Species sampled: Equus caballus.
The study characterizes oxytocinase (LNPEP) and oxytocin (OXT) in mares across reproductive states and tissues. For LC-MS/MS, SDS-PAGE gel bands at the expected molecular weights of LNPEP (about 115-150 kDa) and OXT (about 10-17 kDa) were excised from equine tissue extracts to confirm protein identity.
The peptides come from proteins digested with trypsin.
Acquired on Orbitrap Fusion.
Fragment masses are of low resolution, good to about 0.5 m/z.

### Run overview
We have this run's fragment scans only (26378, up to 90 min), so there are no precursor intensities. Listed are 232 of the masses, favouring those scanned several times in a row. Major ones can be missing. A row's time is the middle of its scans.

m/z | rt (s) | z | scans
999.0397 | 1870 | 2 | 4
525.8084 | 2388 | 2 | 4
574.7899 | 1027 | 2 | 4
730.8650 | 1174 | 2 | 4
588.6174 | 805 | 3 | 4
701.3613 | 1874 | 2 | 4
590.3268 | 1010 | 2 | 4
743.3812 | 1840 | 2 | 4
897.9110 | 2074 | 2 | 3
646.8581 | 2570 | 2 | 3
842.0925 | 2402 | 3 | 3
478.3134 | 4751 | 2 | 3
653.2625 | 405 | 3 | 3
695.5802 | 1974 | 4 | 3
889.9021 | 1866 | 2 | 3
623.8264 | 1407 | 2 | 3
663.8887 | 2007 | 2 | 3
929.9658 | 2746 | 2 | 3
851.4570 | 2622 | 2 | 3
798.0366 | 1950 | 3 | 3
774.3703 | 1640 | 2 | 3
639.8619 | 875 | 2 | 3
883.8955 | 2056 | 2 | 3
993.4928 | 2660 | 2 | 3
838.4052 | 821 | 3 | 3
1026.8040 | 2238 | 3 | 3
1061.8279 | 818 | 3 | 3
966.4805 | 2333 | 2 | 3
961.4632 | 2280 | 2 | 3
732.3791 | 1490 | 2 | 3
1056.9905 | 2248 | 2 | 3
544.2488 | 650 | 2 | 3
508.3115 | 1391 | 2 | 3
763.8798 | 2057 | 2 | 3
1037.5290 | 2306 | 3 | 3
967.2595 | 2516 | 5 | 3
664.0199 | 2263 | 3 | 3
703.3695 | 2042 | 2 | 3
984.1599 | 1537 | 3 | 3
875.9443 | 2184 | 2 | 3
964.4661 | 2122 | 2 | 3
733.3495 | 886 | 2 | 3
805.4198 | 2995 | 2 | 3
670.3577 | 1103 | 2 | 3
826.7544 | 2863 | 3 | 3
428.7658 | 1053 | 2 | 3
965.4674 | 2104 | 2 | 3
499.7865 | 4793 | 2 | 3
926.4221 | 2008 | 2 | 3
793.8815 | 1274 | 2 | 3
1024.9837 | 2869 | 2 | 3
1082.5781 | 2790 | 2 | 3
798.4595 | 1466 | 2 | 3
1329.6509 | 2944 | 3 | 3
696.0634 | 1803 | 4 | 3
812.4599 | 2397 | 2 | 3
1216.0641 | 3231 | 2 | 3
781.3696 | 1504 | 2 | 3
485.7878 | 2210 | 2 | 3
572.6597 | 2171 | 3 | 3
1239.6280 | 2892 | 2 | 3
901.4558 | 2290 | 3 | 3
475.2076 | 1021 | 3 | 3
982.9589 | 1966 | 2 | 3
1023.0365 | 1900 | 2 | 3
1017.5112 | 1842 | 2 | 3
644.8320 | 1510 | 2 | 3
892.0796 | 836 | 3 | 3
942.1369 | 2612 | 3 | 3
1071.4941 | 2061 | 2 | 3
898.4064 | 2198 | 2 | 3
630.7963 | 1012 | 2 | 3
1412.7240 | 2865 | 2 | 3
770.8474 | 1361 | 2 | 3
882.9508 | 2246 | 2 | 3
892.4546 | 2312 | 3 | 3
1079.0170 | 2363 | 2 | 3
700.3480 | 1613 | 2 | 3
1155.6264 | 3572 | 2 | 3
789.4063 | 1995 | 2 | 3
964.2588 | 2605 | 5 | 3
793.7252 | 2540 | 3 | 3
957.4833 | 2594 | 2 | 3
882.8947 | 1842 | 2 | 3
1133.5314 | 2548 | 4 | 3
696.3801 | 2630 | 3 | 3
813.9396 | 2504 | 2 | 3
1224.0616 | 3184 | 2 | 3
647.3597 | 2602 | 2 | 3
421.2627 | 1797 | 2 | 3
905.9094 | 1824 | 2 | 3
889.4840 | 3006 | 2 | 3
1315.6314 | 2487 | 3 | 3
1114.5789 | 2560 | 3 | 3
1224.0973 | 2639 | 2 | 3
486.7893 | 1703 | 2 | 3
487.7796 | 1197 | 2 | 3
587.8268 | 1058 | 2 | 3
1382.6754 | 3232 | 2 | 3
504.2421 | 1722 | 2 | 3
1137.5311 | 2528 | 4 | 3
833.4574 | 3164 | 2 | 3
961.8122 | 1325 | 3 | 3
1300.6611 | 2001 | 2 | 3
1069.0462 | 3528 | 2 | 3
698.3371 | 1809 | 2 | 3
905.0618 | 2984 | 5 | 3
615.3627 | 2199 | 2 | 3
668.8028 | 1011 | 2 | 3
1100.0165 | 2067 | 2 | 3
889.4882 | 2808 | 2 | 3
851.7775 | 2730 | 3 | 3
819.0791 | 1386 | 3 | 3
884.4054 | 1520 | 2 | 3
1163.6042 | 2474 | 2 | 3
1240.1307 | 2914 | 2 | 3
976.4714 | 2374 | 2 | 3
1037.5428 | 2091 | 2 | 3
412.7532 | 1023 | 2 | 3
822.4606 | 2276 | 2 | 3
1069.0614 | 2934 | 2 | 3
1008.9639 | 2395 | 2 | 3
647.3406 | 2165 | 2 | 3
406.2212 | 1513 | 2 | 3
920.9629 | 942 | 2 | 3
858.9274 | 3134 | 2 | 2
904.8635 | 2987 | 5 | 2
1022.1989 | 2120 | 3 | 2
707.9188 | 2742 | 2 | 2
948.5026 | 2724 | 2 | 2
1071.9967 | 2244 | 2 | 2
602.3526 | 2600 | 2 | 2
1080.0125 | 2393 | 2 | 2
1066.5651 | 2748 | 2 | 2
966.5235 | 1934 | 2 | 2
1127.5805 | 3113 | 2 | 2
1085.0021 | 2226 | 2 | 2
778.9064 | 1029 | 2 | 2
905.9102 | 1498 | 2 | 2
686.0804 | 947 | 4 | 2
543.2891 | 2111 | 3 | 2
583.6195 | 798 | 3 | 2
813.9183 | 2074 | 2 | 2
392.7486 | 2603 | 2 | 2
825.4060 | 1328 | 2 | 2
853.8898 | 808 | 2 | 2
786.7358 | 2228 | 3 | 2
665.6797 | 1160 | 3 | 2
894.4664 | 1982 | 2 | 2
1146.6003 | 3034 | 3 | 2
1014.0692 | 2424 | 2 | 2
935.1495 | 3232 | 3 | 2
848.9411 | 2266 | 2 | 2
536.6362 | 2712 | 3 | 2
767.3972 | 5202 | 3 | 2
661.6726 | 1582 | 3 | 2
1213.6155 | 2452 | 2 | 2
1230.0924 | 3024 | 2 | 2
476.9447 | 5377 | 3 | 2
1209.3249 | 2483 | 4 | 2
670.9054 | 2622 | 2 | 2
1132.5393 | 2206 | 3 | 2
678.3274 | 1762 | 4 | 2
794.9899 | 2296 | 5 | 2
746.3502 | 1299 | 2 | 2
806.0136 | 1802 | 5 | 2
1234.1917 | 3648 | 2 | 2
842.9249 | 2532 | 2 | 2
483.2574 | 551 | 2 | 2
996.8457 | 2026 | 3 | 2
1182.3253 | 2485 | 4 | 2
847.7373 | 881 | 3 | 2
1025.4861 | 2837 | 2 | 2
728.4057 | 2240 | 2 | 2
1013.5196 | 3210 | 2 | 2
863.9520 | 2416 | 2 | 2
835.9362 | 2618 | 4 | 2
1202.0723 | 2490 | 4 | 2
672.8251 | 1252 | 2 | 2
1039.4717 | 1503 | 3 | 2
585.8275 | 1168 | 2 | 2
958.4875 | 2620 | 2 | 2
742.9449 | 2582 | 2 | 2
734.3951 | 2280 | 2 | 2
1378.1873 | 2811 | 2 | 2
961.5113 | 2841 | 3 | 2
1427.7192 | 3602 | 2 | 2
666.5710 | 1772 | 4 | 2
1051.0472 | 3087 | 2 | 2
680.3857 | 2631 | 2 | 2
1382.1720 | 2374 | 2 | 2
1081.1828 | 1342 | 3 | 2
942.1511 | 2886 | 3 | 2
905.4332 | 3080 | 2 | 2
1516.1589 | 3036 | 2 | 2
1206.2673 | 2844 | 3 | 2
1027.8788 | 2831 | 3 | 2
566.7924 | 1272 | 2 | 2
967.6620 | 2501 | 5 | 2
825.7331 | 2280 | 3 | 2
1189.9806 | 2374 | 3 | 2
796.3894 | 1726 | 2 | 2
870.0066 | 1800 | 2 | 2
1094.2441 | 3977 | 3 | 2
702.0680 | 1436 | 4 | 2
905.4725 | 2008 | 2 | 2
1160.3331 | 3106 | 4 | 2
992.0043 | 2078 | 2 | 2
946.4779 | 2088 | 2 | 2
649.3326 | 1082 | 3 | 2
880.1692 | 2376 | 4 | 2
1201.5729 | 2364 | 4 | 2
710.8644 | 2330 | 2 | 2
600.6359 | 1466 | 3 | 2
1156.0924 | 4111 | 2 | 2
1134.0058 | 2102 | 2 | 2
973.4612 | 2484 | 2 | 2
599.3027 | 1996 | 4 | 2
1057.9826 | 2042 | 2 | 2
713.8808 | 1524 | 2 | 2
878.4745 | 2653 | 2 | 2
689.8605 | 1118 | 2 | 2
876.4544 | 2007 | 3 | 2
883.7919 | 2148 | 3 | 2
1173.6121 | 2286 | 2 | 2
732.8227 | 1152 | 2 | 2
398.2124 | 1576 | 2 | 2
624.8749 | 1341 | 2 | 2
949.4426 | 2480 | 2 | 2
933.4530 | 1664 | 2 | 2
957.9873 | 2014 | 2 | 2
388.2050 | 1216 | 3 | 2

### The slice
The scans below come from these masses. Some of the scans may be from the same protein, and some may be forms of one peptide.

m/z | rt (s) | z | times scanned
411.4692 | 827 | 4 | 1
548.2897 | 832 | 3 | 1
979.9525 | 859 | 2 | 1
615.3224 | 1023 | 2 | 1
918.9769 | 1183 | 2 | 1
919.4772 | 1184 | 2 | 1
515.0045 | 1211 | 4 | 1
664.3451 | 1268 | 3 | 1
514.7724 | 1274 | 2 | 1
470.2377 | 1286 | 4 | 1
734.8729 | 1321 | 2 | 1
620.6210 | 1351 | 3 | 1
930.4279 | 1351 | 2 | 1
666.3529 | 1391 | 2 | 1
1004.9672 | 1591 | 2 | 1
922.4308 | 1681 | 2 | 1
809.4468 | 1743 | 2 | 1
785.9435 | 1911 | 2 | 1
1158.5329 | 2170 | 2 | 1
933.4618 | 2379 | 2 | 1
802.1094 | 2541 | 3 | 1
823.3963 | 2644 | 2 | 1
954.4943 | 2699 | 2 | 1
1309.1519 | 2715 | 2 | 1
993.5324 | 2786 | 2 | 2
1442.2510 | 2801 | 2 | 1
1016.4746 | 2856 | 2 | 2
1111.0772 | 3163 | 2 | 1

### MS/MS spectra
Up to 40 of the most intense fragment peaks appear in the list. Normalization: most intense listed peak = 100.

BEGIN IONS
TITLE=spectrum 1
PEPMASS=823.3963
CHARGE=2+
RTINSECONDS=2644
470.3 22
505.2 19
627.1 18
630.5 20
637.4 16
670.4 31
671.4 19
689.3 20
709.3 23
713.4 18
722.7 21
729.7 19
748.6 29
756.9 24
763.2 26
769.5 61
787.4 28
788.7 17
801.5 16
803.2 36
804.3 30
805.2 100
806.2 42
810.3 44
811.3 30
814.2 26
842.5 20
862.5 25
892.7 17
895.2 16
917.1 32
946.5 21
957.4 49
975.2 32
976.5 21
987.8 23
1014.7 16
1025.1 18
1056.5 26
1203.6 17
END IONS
Peptide candidates:
#1 GGDVNFVFTGFSVN(deam)GK: 80%
#2 none of these: 20%
Assignments:
505.2,y(5)
689.3,b(7)
709.3,y(7)
810.3,y(8)
814.2,parent-H2O²⁺
957.4,y(9)
976.5,b(10)-H2O
1056.5,y(10)
1203.6,y(11)

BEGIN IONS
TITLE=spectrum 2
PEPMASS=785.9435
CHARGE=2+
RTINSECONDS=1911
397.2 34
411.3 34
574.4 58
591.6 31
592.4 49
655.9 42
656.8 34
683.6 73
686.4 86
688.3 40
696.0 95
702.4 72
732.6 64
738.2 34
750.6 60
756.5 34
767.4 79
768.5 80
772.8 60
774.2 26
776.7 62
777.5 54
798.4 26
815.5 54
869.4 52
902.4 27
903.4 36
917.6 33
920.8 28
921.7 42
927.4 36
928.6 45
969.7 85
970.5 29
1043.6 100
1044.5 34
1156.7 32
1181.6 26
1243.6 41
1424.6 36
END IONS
Peptide candidates:
#1 AQQSLDLIQSQIVK: 99%
Assignments:
397.2,b(4)-H2O
574.4,y(5)
686.4,y(12)²⁺
702.4,y(6)
750.6,y(13)²⁺
756.5,b(7)
776.7,parent-H2O²⁺
798.4,y(7)-NH3
815.5,y(7)
869.4,b(8)
928.6,y(8)
1043.6,y(9)
1044.5,y(9) iso1
1156.7,y(10)
1243.6,y(11)
1424.6,b(13)

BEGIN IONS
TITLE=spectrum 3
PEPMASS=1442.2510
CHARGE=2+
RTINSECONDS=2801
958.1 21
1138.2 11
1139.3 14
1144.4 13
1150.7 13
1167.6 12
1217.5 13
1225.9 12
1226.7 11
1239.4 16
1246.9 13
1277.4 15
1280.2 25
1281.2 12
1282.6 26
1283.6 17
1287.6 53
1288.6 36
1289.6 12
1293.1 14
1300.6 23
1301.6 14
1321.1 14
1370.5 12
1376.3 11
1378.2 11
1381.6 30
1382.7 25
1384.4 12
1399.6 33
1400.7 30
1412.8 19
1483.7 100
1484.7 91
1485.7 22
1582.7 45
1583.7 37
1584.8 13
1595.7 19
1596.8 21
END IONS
Peptide candidates:
#1 LSDTLAVEDEQVVPVPLNVVETSSSVR isolated at M+1: 50%
#2 LSDTLAVEDEQVVPVPLN(deam)VVETSSSVR: 10%
#3 none of these: 40%
Assignments, assuming the first:
1282.6,b(12)-H2O
1287.6,y(12)
1288.6,y(12) iso1
1300.6,b(12)
1301.6,b(12) iso1
1381.6,b(13)-H2O
1382.7,b(13)-H2O iso1
1399.6,b(13)
1400.7,b(13) iso1
1483.7,y(14)
1484.7,y(14) iso1
1582.7,y(15)
1583.7,y(15) iso1
1595.7,b(15)
1596.8,b(15) iso1

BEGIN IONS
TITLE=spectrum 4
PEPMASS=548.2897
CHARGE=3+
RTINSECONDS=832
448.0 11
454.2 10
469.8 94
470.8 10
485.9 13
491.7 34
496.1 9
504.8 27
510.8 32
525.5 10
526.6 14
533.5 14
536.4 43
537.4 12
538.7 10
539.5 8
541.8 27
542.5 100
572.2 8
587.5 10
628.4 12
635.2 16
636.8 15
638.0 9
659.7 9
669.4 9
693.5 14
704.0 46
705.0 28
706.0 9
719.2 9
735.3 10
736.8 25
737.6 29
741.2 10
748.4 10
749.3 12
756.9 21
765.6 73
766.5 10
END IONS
Peptide candidates:
#1 IGSLEKEHNVFQNK: 99%
Assignments:
491.7,y(12)³⁺
510.8,y(13)³⁺
536.4,y(4)
537.4,y(4) iso1
542.5,parent-H2O³⁺
572.2,y(9)²⁺
635.2,y(5)
636.8,y(10)²⁺
693.5,y(11)²⁺
736.8,y(12)²⁺
749.3,y(6)
765.6,y(13)²⁺

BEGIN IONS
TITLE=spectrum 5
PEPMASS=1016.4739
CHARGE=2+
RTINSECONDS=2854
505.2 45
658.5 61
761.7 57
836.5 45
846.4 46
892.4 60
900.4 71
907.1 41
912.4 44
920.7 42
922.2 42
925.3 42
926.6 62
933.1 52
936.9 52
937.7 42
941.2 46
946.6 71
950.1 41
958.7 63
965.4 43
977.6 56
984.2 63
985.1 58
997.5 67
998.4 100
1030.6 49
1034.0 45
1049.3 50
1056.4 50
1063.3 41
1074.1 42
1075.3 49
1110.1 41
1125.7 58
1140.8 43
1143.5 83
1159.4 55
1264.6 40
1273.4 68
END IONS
Peptide candidates:
#1 TM(ox)M(ox)FSENEALC(cam)VVDLLK: 90%
Assignments:
846.4,y(7)
892.4,y(15)²⁺
1030.6,y(9)
1159.4,y(10)
1273.4,y(11)

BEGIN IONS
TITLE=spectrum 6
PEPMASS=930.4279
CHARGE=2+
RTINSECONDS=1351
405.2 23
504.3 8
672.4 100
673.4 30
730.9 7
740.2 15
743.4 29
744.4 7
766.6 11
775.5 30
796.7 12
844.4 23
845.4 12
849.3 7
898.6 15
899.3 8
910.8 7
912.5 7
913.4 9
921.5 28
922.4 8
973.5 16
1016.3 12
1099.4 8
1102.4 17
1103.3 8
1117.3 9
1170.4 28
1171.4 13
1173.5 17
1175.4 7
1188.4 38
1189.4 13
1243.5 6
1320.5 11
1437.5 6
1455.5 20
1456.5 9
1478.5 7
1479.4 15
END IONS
Peptide candidates:
#1 YFAGTM(ox)AEETAPAVTER: 99%
Assignments:
405.2,y(3)
504.3,y(4)
672.4,y(6)
673.4,y(6) iso1
730.9,y(14)-H2O²⁺
740.2,b(7)-H2O
743.4,y(7)
744.4,y(7) iso1
766.6,y(15)-H2O²⁺
775.5,y(15)²⁺
844.4,y(8)
845.4,y(8) iso1
849.3,y(16)²⁺
921.5,parent-H2O²⁺
973.5,y(9)
1016.3,b(9)
1099.4,b(10)-H2O
1102.4,y(10)
1103.3,y(10) iso1
1117.3,b(10)
1170.4,b(11)-H2O
1171.4,b(11)-H2O iso1
1173.5,y(11)
1188.4,b(11)
1189.4,b(11) iso1
1320.5,y(12)
1437.5,b(14)-H2O
1455.5,b(14)
1456.5,b(14) iso1
1478.5,y(14)

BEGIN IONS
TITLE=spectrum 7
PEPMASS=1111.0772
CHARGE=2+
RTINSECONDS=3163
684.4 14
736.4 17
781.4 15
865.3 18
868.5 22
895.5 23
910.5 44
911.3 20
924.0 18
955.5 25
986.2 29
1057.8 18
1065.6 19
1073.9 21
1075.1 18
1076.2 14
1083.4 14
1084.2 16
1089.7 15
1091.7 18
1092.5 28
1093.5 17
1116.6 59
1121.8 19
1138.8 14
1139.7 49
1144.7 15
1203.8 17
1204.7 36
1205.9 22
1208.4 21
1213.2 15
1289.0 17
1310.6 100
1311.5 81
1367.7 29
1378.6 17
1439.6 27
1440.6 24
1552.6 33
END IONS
Peptide candidates:
#1 ALLELQLEPEELYQTFQR isolated at M+1: 50%
#2 none of these: 50%
Assignments:
781.4,b(7)
910.5,b(8)
911.3,b(8) iso1
955.5,y(7)
1075.1,y(17)²⁺
1310.6,y(10)
1311.5,y(10) iso1
1378.6,b(12)
1439.6,y(11)
1440.6,y(11) iso1
1552.6,y(12)

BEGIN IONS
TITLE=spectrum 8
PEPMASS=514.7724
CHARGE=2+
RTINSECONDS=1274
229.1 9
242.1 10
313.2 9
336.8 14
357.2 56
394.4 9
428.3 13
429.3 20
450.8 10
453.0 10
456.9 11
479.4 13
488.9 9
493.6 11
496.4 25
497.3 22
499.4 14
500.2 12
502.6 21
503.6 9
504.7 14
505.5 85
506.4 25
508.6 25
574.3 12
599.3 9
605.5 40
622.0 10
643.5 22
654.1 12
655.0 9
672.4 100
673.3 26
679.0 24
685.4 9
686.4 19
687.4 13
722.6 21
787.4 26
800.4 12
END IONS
Peptide candidates:
#1 AGLDPEALSR: 99%
Assignments:
242.1,b(3)
336.8,y(6)²⁺
357.2,b(4)
394.4,y(7)²⁺
428.3,y(4)-H2O
429.3,y(4)-NH3
450.8,y(8)²⁺
479.4,y(9)²⁺
505.5,parent-H2O²⁺
672.4,y(6)
673.3,y(6) iso1
787.4,y(7)

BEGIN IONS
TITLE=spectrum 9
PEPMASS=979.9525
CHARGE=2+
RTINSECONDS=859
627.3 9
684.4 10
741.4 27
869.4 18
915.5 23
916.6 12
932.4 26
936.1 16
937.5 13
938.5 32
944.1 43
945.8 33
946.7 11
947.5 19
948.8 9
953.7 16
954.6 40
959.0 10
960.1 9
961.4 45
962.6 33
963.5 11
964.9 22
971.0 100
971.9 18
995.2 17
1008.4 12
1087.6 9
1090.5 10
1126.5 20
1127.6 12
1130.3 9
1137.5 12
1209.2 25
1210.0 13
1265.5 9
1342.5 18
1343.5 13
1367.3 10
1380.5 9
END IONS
Peptide candidates:
#1 QAASC(cam)VSEGAEGAGGPQAGVR: 90%
Assignments:
627.3,y(6)
684.4,y(7)
741.4,y(8)
869.4,y(10)
961.4,b(10)
962.6,b(10) iso1
971.0,parent-H2O²⁺
1090.5,b(11)
1126.5,y(13)
1127.6,y(13) iso1
1130.3,b(12)-NH3
1342.5,y(15)
1343.5,y(15) iso1

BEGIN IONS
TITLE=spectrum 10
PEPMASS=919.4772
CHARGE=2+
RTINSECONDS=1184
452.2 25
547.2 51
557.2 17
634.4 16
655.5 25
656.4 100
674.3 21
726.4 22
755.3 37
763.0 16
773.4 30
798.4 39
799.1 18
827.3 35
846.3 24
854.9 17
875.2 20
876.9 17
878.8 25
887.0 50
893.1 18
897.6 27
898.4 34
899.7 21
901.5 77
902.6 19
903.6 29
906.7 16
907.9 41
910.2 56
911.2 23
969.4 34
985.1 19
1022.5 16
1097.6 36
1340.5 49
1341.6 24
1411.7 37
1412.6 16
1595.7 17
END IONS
Peptide candidates:
#1 LQALANEQAATAHELEK isolated at M+1: 99%
Assignments:
655.5,y(5)
726.4,y(6)
763.0,y(14)²⁺
798.4,y(15)²⁺
827.3,y(7)
898.4,y(8)
910.2,parent-H2O²⁺
969.4,y(9)
1097.6,y(10)
1340.5,y(12)
1341.6,y(12) iso1
1411.7,y(13)
1412.6,y(13) iso1
1595.7,y(15)

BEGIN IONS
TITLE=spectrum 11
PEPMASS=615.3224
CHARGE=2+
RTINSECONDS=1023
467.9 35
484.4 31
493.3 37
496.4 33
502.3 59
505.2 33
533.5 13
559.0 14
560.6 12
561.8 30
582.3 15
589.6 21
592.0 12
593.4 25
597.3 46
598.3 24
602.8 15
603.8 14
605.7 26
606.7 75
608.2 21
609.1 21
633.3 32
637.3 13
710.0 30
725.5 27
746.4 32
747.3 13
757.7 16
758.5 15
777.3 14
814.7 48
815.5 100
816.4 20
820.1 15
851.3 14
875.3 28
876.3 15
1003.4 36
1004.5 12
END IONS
Peptide candidates:
#1 LLQEIQDENK: 99%
Assignments:
484.4,b(4)
502.3,y(8)²⁺
505.2,y(4)
559.0,y(9)²⁺
597.3,b(5)
598.3,b(5) iso1
606.7,parent-H2O²⁺
633.3,y(5)
725.5,b(6)
746.4,y(6)
747.3,y(6) iso1
875.3,y(7)
876.3,y(7) iso1
1003.4,y(8)
1004.5,y(8) iso1

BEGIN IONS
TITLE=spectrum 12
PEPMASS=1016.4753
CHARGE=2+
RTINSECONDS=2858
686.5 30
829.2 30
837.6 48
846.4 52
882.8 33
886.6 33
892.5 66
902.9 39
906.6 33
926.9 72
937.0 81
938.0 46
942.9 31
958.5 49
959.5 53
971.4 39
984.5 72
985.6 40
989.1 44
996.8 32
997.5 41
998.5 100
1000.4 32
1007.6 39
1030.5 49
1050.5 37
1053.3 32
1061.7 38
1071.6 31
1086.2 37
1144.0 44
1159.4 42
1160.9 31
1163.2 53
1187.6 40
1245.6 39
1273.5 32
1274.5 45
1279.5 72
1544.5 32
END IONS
The same precursor as scan 5 and at about the same time. Shared peaks include that scan's y(7), y(9), y(10), y(11) and y(15)²⁺.
Peptide candidates:
#1 TM(ox)M(ox)FSENEALC(cam)VVDLLK: 99%
Assignments:
686.5,y(6)
846.4,y(7)
892.5,y(15)²⁺
959.5,y(8)
1007.6,parent-H2O²⁺
1030.5,y(9)
1159.4,y(10)
1273.5,y(11)
1544.5,b(13)

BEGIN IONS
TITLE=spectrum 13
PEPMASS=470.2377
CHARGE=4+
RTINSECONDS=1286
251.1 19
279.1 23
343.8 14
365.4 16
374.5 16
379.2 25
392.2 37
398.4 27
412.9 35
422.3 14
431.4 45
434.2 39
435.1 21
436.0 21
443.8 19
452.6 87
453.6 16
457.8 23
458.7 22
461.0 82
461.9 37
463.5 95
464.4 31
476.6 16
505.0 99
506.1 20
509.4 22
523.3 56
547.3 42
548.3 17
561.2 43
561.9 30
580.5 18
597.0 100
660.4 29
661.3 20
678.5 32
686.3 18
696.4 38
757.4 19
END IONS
Peptide candidates:
#1 HQGSLYALFPDHHVEK: 90%
Assignments:
343.8,b(6)²⁺
379.2,b(7)²⁺
398.4,y(10)³⁺
431.4,y(7)²⁺
436.0,b(8)²⁺
452.6,y(11)³⁺
505.0,y(8)²⁺
509.4,b(9)²⁺
523.3,b(5)
561.2,y(9)²⁺
597.0,y(10)²⁺
678.5,y(11)²⁺
686.3,b(6)
757.4,b(7)

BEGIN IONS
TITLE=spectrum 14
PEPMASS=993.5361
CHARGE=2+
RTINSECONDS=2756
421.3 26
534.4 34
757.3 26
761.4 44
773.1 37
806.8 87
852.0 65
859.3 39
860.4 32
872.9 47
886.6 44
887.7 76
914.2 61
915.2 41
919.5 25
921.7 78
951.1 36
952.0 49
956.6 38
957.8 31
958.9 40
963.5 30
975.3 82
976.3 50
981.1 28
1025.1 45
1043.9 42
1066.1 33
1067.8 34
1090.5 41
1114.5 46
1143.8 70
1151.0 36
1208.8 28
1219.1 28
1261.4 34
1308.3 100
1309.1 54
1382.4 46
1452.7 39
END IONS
Peptide candidates:
#1 VIAVGNNDIDDVNIIVFR: 90%
Assignments:
421.3,y(3)
534.4,y(4)
761.4,y(6)
852.0,y(15)²⁺
887.7,y(16)²⁺
975.3,y(8)
976.3,y(8) iso1
1090.5,y(9)
1452.7,b(14)

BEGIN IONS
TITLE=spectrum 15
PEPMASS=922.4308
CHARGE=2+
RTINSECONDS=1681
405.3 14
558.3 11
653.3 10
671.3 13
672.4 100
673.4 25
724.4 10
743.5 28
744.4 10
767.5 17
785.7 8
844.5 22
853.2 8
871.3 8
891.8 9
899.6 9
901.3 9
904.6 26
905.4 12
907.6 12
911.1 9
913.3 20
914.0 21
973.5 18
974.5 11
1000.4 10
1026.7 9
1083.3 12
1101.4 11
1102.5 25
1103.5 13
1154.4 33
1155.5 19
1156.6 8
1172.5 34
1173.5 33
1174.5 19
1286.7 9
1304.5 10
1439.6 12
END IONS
Relative to scan 6, this peptide measures about 15.99 Da lighter. Shared peaks include scan 6's y(3), y(6), y(7), y(8), y(9) and y(10). Shifted by that mass: that scan's b(9) to 1000.4, b(10) to 1101.4, b(11) to 1172.5, b(14) to 1439.6, y(12) to 1304.5.
Peptide candidates:
#1 YFAGTMAEETAPAVTER: 99%
Assignments:
405.3,y(3)
558.3,y(5)-NH3
653.3,b(6)-H2O
671.3,b(6)
672.4,y(6)
673.4,y(6) iso1
724.4,b(7)-H2O
743.5,y(7)
744.4,y(7) iso1
767.5,y(15)²⁺
844.5,y(8)
871.3,b(8)
913.3,parent-H2O²⁺
973.5,y(9)
974.5,y(9) iso1
1000.4,b(9)
1083.3,b(10)-H2O
1101.4,b(10)
1102.5,y(10)
1103.5,y(10) iso1
1154.4,b(11)-H2O
1155.5,b(11)-H2O iso1
1172.5,b(11)
1286.7,y(12)-H2O
1304.5,y(12)
1439.6,b(14)

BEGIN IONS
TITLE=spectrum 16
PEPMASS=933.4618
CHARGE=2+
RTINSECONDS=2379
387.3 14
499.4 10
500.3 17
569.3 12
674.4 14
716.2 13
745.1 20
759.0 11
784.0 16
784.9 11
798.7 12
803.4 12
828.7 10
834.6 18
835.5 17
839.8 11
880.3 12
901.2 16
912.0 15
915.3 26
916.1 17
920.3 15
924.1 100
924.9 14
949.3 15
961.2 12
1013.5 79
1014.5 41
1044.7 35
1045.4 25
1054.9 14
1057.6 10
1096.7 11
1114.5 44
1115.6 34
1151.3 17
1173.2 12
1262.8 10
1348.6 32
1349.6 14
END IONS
Peptide candidates:
#1 QM(ox)QLSFTPLEQELER isolated at M+1: 90%
Assignments:
387.3,b(3)-NH3
500.3,b(4)-NH3
674.4,y(5)
803.4,y(6)
924.1,parent-H2O²⁺
949.3,b(8)
1013.5,y(8)
1014.5,y(8) iso1
1045.4,b(9)-NH3
1114.5,y(9)
1115.6,y(9) iso1
1348.6,y(11)
1349.6,y(11) iso1

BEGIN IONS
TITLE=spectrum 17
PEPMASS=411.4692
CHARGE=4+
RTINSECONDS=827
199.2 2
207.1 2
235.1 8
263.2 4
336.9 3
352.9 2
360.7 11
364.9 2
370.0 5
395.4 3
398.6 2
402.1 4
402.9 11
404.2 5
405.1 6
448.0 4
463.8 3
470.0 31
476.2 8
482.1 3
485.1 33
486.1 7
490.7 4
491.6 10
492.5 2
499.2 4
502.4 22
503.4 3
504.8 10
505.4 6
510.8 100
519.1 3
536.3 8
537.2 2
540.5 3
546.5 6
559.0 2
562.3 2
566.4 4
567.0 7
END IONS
The same neutral mass as scan 4, in a different charge state and at about the same time. Shared peaks include scan 4's y(4), y(12)³⁺ and y(13)³⁺.
Peptide candidates:
#1 IGSLEKEHNVFQNK: 90%
Assignments:
491.6,y(12)³⁺
504.8,b(9)²⁺
510.8,y(13)³⁺
536.3,y(4)
537.2,y(4) iso1

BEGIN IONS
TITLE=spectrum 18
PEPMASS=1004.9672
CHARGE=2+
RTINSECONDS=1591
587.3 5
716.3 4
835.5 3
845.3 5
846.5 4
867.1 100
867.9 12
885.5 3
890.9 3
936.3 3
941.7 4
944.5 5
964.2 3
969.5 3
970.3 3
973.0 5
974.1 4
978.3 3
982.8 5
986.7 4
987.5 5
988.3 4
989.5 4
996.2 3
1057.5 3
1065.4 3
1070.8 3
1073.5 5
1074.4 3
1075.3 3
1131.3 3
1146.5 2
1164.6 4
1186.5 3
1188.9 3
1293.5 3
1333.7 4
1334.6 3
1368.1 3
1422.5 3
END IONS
Peptide candidates:
#1 FEPSSQM(ox)IEVEEGQNLR: 99%
Assignments:
587.3,y(5)
716.3,y(6)
845.3,y(7)
867.1,y(15)²⁺
936.3,b(8)
944.5,y(8)
1065.4,b(9)
1073.5,y(9)
1074.4,y(9) iso1
1146.5,b(10)-H2O
1164.6,b(10)
1186.5,y(10)
1293.5,b(11)
1333.7,y(11)
1334.6,y(11) iso1
1422.5,b(12)

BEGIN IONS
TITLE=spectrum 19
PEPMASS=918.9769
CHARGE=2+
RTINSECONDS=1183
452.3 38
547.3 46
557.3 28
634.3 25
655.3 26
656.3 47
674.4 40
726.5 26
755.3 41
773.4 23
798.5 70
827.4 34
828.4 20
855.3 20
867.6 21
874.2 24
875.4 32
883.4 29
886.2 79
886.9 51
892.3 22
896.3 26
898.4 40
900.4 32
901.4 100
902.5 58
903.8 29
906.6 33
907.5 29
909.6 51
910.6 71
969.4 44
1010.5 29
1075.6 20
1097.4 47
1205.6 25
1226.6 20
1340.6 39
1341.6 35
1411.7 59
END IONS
Peptide candidates:
#1 LQALANEQAATAHELEK: 99%
Assignments:
655.3,y(5)
726.5,y(6)
798.5,y(15)²⁺
827.4,y(7)
828.4,y(7) iso1
898.4,y(8)
909.6,parent-H2O²⁺
969.4,y(9)
1010.5,b(10)
1097.4,y(10)
1226.6,y(11)
1340.6,y(12)
1341.6,y(12) iso1
1411.7,y(13)

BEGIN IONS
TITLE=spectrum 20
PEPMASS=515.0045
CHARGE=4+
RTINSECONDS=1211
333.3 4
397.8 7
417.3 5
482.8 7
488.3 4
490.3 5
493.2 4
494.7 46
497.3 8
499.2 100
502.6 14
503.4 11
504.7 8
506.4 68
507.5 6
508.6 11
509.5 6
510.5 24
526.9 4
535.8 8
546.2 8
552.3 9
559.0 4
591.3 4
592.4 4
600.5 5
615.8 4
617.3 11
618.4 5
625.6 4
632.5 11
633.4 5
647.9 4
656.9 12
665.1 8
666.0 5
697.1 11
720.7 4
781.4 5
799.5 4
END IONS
Peptide candidates:
#1 EREHLEM(ox)ELEKAEIER: 99%
Assignments:
417.3,y(3)
494.7,y(8)²⁺
502.6,y(12)³⁺
510.5,parent-H2O⁴⁺
535.8,b(8)²⁺
546.2,y(4)
552.3,b(4)
559.0,y(9)²⁺
592.4,b(9)²⁺
617.3,y(5)
618.4,y(5) iso1
632.5,y(10)²⁺
656.9,b(10)²⁺
665.1,b(5)
697.1,y(11)²⁺

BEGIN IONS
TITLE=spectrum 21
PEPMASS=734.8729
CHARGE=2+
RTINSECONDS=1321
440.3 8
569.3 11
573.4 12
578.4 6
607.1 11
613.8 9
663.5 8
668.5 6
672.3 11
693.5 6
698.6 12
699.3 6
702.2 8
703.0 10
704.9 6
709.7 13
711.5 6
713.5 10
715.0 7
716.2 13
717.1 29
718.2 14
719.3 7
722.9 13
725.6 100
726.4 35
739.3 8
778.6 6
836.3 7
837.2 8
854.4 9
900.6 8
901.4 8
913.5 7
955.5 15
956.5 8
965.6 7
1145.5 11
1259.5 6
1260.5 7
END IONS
Peptide candidates:
#1 ELASLTDAVEHQR: 99%
Assignments:
440.3,y(3)
569.3,y(4)
578.4,y(10)²⁺
613.8,y(11)²⁺
668.5,y(5)
725.6,parent-H2O²⁺
739.3,y(6)
836.3,y(7)-H2O
854.4,y(7)
900.6,b(9)
955.5,y(8)
956.5,y(8) iso1

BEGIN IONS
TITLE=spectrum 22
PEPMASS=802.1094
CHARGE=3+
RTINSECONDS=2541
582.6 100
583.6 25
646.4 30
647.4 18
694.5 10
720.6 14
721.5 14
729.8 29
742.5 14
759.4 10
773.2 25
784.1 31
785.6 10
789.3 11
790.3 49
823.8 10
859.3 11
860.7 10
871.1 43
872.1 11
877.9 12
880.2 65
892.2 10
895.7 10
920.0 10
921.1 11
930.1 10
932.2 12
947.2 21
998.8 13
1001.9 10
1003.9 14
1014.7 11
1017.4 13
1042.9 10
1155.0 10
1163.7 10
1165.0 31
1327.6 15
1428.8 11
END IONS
Peptide candidates: unidentified

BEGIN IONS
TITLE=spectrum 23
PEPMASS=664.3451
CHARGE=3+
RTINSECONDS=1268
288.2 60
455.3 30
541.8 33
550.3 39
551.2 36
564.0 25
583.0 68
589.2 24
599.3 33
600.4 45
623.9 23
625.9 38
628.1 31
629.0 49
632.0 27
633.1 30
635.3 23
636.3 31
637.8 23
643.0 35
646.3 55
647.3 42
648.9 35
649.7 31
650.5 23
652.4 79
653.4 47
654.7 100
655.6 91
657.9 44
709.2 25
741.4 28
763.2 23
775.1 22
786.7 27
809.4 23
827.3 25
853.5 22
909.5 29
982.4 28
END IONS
Peptide candidates:
#1 EESREPVPASPAPAGVEIR: 90%
Assignments:
288.2,y(2)
455.3,y(9)²⁺
541.8,b(10)²⁺
583.0,y(12)²⁺
625.9,b(12)²⁺
741.4,y(7)
809.4,b(7)-H2O
827.3,b(7)
909.5,y(9)

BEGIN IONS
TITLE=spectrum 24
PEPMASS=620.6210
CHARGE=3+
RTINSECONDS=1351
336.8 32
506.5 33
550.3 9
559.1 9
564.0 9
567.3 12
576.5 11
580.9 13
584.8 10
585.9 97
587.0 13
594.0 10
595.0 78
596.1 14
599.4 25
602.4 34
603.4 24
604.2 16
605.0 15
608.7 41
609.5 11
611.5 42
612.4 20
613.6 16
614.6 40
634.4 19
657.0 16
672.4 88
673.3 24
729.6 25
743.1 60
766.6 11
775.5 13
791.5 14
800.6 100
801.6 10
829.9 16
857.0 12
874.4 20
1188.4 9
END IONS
The same neutral mass as scan 6, at another charge and at about the same time. Recurring here: scan 6's b(11), y(6), y(7) and y(15)²⁺.
Peptide candidates:
#1 YFAGTM(ox)AEETAPAVTER: 90%
Assignments:
336.8,y(6)²⁺
550.3,b(10)-H2O²⁺
559.1,b(10)²⁺
585.9,b(11)-H2O²⁺
595.0,b(11)²⁺
614.6,parent-H2O³⁺
634.4,b(12)-H2O²⁺
672.4,y(6)
673.3,y(6) iso1
743.1,y(7)
775.5,y(15)²⁺
1188.4,b(11)

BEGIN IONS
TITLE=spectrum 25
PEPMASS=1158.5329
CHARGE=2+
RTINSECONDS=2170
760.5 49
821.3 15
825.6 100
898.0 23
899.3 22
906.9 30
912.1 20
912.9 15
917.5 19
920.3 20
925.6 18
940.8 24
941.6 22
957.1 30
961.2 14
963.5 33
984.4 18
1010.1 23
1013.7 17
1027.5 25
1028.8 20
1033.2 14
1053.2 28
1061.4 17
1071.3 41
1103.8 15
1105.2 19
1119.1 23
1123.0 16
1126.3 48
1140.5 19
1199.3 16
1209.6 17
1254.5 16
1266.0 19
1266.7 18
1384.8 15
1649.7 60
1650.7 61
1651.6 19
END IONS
Peptide candidates:
#1 ELLFYPPSM(ox)EATVSGESC(cam)PGK isolated at M+1: 55%
#2 none of these: 45%
Assignments:
821.3,y(8)
825.6,y(16)²⁺
906.9,y(17)²⁺
920.3,y(9)
1649.7,y(16)
1650.7,y(16) iso1

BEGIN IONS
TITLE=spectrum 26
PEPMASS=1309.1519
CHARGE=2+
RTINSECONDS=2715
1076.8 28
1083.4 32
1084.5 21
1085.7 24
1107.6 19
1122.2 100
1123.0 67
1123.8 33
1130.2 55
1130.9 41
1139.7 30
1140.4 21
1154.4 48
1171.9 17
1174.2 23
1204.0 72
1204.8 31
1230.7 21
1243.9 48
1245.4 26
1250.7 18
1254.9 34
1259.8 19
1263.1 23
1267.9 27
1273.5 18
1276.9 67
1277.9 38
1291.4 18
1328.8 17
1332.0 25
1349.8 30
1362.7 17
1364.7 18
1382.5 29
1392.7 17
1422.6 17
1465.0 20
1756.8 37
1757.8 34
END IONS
Peptide candidates:
#1 PSSLLGSAM(ox)PASTSAAALQEALENAGR isolated at M+1: 55%
#2 P(ox)SSLLGSAMPASTSAAALQEALENAGR isolated at M+1: 5%
#3 none of these: 40%
Assignments, assuming the first:
1171.9,y(11)
1756.8,y(18)

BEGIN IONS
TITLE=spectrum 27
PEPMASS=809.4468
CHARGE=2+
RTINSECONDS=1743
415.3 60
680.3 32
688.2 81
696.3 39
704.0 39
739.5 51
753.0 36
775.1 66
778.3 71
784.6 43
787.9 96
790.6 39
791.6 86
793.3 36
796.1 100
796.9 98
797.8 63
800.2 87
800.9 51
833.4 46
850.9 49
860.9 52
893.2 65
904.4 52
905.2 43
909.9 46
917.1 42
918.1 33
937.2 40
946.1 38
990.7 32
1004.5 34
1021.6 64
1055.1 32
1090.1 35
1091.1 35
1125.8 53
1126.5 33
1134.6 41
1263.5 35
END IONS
Compared with scan 11, the neutral mass is about 388.25 Da heavier. Shifted by that mass, divided by the ion's charge: scan 11's y(4) to 893.2 (y(7) here), y(5) to 1021.6 (y(8) here), y(6) to 1134.6 (y(9) here), y(7) to 1263.5 (y(10) here), y(8)²⁺ to 696.3 (y(11)²⁺ here).
Peptide candidates:
#1 LLQEIQDENKLFK: 99%
Assignments:
696.3,y(11)²⁺
753.0,y(12)²⁺
778.3,y(6)
800.2,parent-H2O²⁺
893.2,y(7)
1021.6,y(8)
1134.6,y(9)
1263.5,y(10)

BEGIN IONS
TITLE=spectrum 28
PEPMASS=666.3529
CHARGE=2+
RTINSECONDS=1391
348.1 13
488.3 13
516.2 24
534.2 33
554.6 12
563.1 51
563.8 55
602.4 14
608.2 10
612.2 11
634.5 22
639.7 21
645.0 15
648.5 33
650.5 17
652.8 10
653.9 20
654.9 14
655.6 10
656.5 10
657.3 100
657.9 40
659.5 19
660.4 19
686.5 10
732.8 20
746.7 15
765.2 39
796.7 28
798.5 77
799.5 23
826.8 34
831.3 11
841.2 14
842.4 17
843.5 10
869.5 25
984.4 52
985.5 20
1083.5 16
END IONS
Peptide candidates:
#1 M(ox)TVDAPVGSVALR: 90%
Assignments:
348.1,b(3)
516.2,b(5)-H2O
534.2,b(5)
602.4,y(6)
657.3,parent-H2O²⁺
798.5,y(8)
799.5,y(8) iso1
869.5,y(9)
984.4,y(10)
985.5,y(10) iso1
1083.5,y(11)

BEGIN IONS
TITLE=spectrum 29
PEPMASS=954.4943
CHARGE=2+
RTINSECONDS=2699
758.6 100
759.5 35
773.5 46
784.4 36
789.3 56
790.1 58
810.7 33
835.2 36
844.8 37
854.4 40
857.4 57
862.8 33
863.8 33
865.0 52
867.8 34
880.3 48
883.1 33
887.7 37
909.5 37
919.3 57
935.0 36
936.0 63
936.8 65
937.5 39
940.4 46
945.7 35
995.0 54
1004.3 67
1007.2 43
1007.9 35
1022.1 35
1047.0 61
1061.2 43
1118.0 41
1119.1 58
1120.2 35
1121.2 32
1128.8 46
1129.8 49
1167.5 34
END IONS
Peptide candidates: no peptide assigned

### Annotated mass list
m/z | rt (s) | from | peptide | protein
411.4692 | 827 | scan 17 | IGSLEKEHNVFQNK | KTN1
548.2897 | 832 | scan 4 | IGSLEKEHNVFQNK | KTN1
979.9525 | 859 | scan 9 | QAASC(cam)VSEGAEGAGGPQAGVR | KANK2
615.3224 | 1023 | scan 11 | LLQEIQDENK | KTN1
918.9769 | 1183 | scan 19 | LQALANEQAATAHELEK | KTN1
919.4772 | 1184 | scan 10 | LQALANEQAATAHELEK isolated at M+1 | KTN1
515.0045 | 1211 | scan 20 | EREHLEM(ox)ELEKAEIER | KTN1
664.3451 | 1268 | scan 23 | EESREPVPASPAPAGVEIR | DPYSL3
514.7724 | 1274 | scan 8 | AGLDPEALSR | RGN
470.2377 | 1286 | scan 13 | HQGSLYALFPDHHVEK | RGN
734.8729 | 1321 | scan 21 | ELASLTDAVEHQR | KTN1
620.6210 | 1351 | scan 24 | YFAGTM(ox)AEETAPAVTER | RGN
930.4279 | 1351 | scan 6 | YFAGTM(ox)AEETAPAVTER | RGN
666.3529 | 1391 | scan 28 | M(ox)TVDAPVGSVALR | RGN
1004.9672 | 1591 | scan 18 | FEPSSQM(ox)IEVEEGQNLR | Prealbumin-like fold domain-containing protein (A0A3Q2HBL8)
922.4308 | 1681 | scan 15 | YFAGTMAEETAPAVTER | RGN
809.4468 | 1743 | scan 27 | LLQEIQDENKLFK | KTN1
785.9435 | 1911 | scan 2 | AQQSLDLIQSQIVK | KTN1
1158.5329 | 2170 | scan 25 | ELLFYPPSM(ox)EATVSGESC(cam)PGK isolated at M+1 (uncertain) | Prealbumin-like fold domain-containing protein (A0A3Q2HBL8), if the peptide is right
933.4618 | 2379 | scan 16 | QM(ox)QLSFTPLEQELER isolated at M+1 | KTN1
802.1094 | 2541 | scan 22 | not assigned | -
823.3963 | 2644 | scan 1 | GGDVNFVFTGFSVN(deam)GK (uncertain) | Prealbumin-like fold domain-containing protein (A0A3Q2HBL8), if the peptide is right
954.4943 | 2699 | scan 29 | not assigned | -
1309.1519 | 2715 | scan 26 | PSSLLGSAM(ox)PASTSAAALQEALENAGR isolated at M+1 (uncertain) | NUP155, if the peptide is right
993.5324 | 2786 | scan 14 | VIAVGNNDIDDVNIIVFR | Prealbumin-like fold domain-containing protein (A0A3Q2HBL8)
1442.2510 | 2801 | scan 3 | LSDTLAVEDEQVVPVPLNVVETSSSVR isolated at M+1 (only a guess) | KTN1, if the peptide is right
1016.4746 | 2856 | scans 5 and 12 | TM(ox)M(ox)FSENEALC(cam)VVDLLK | KTN1
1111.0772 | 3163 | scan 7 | ALLELQLEPEELYQTFQR isolated at M+1 (uncertain) | EEF2, if the peptide is right

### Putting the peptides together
- Scans 2, 4, 5, 10, 11, 12, 16, 17, 19, 20, 21 and 27: 9 peptides of Kinectin 1 (KTN1, F6X680). These scans cover residues 293-309, 380-393, 654-670, 962-974, 1014-1026, 1177-1191, 1205-1220 and 1286-1299 of its 1357 residues. Scan 3 may belong here too.
- Scans 6, 8, 13, 15, 24 and 28: 4 peptides of Regucalcin (RGN, A0A3Q2HW82). These scans cover residues 52-64, 113-145 and 265-274 of its 299 residues.
- Scans 14 and 18: 2 peptides of Prealbumin-like fold domain-containing protein (LOC100053583, A0A3Q2HBL8). These scans cover residues 980-996 and 1080-1097 of its 1267 residues. Scans 1 and 25 may belong here too.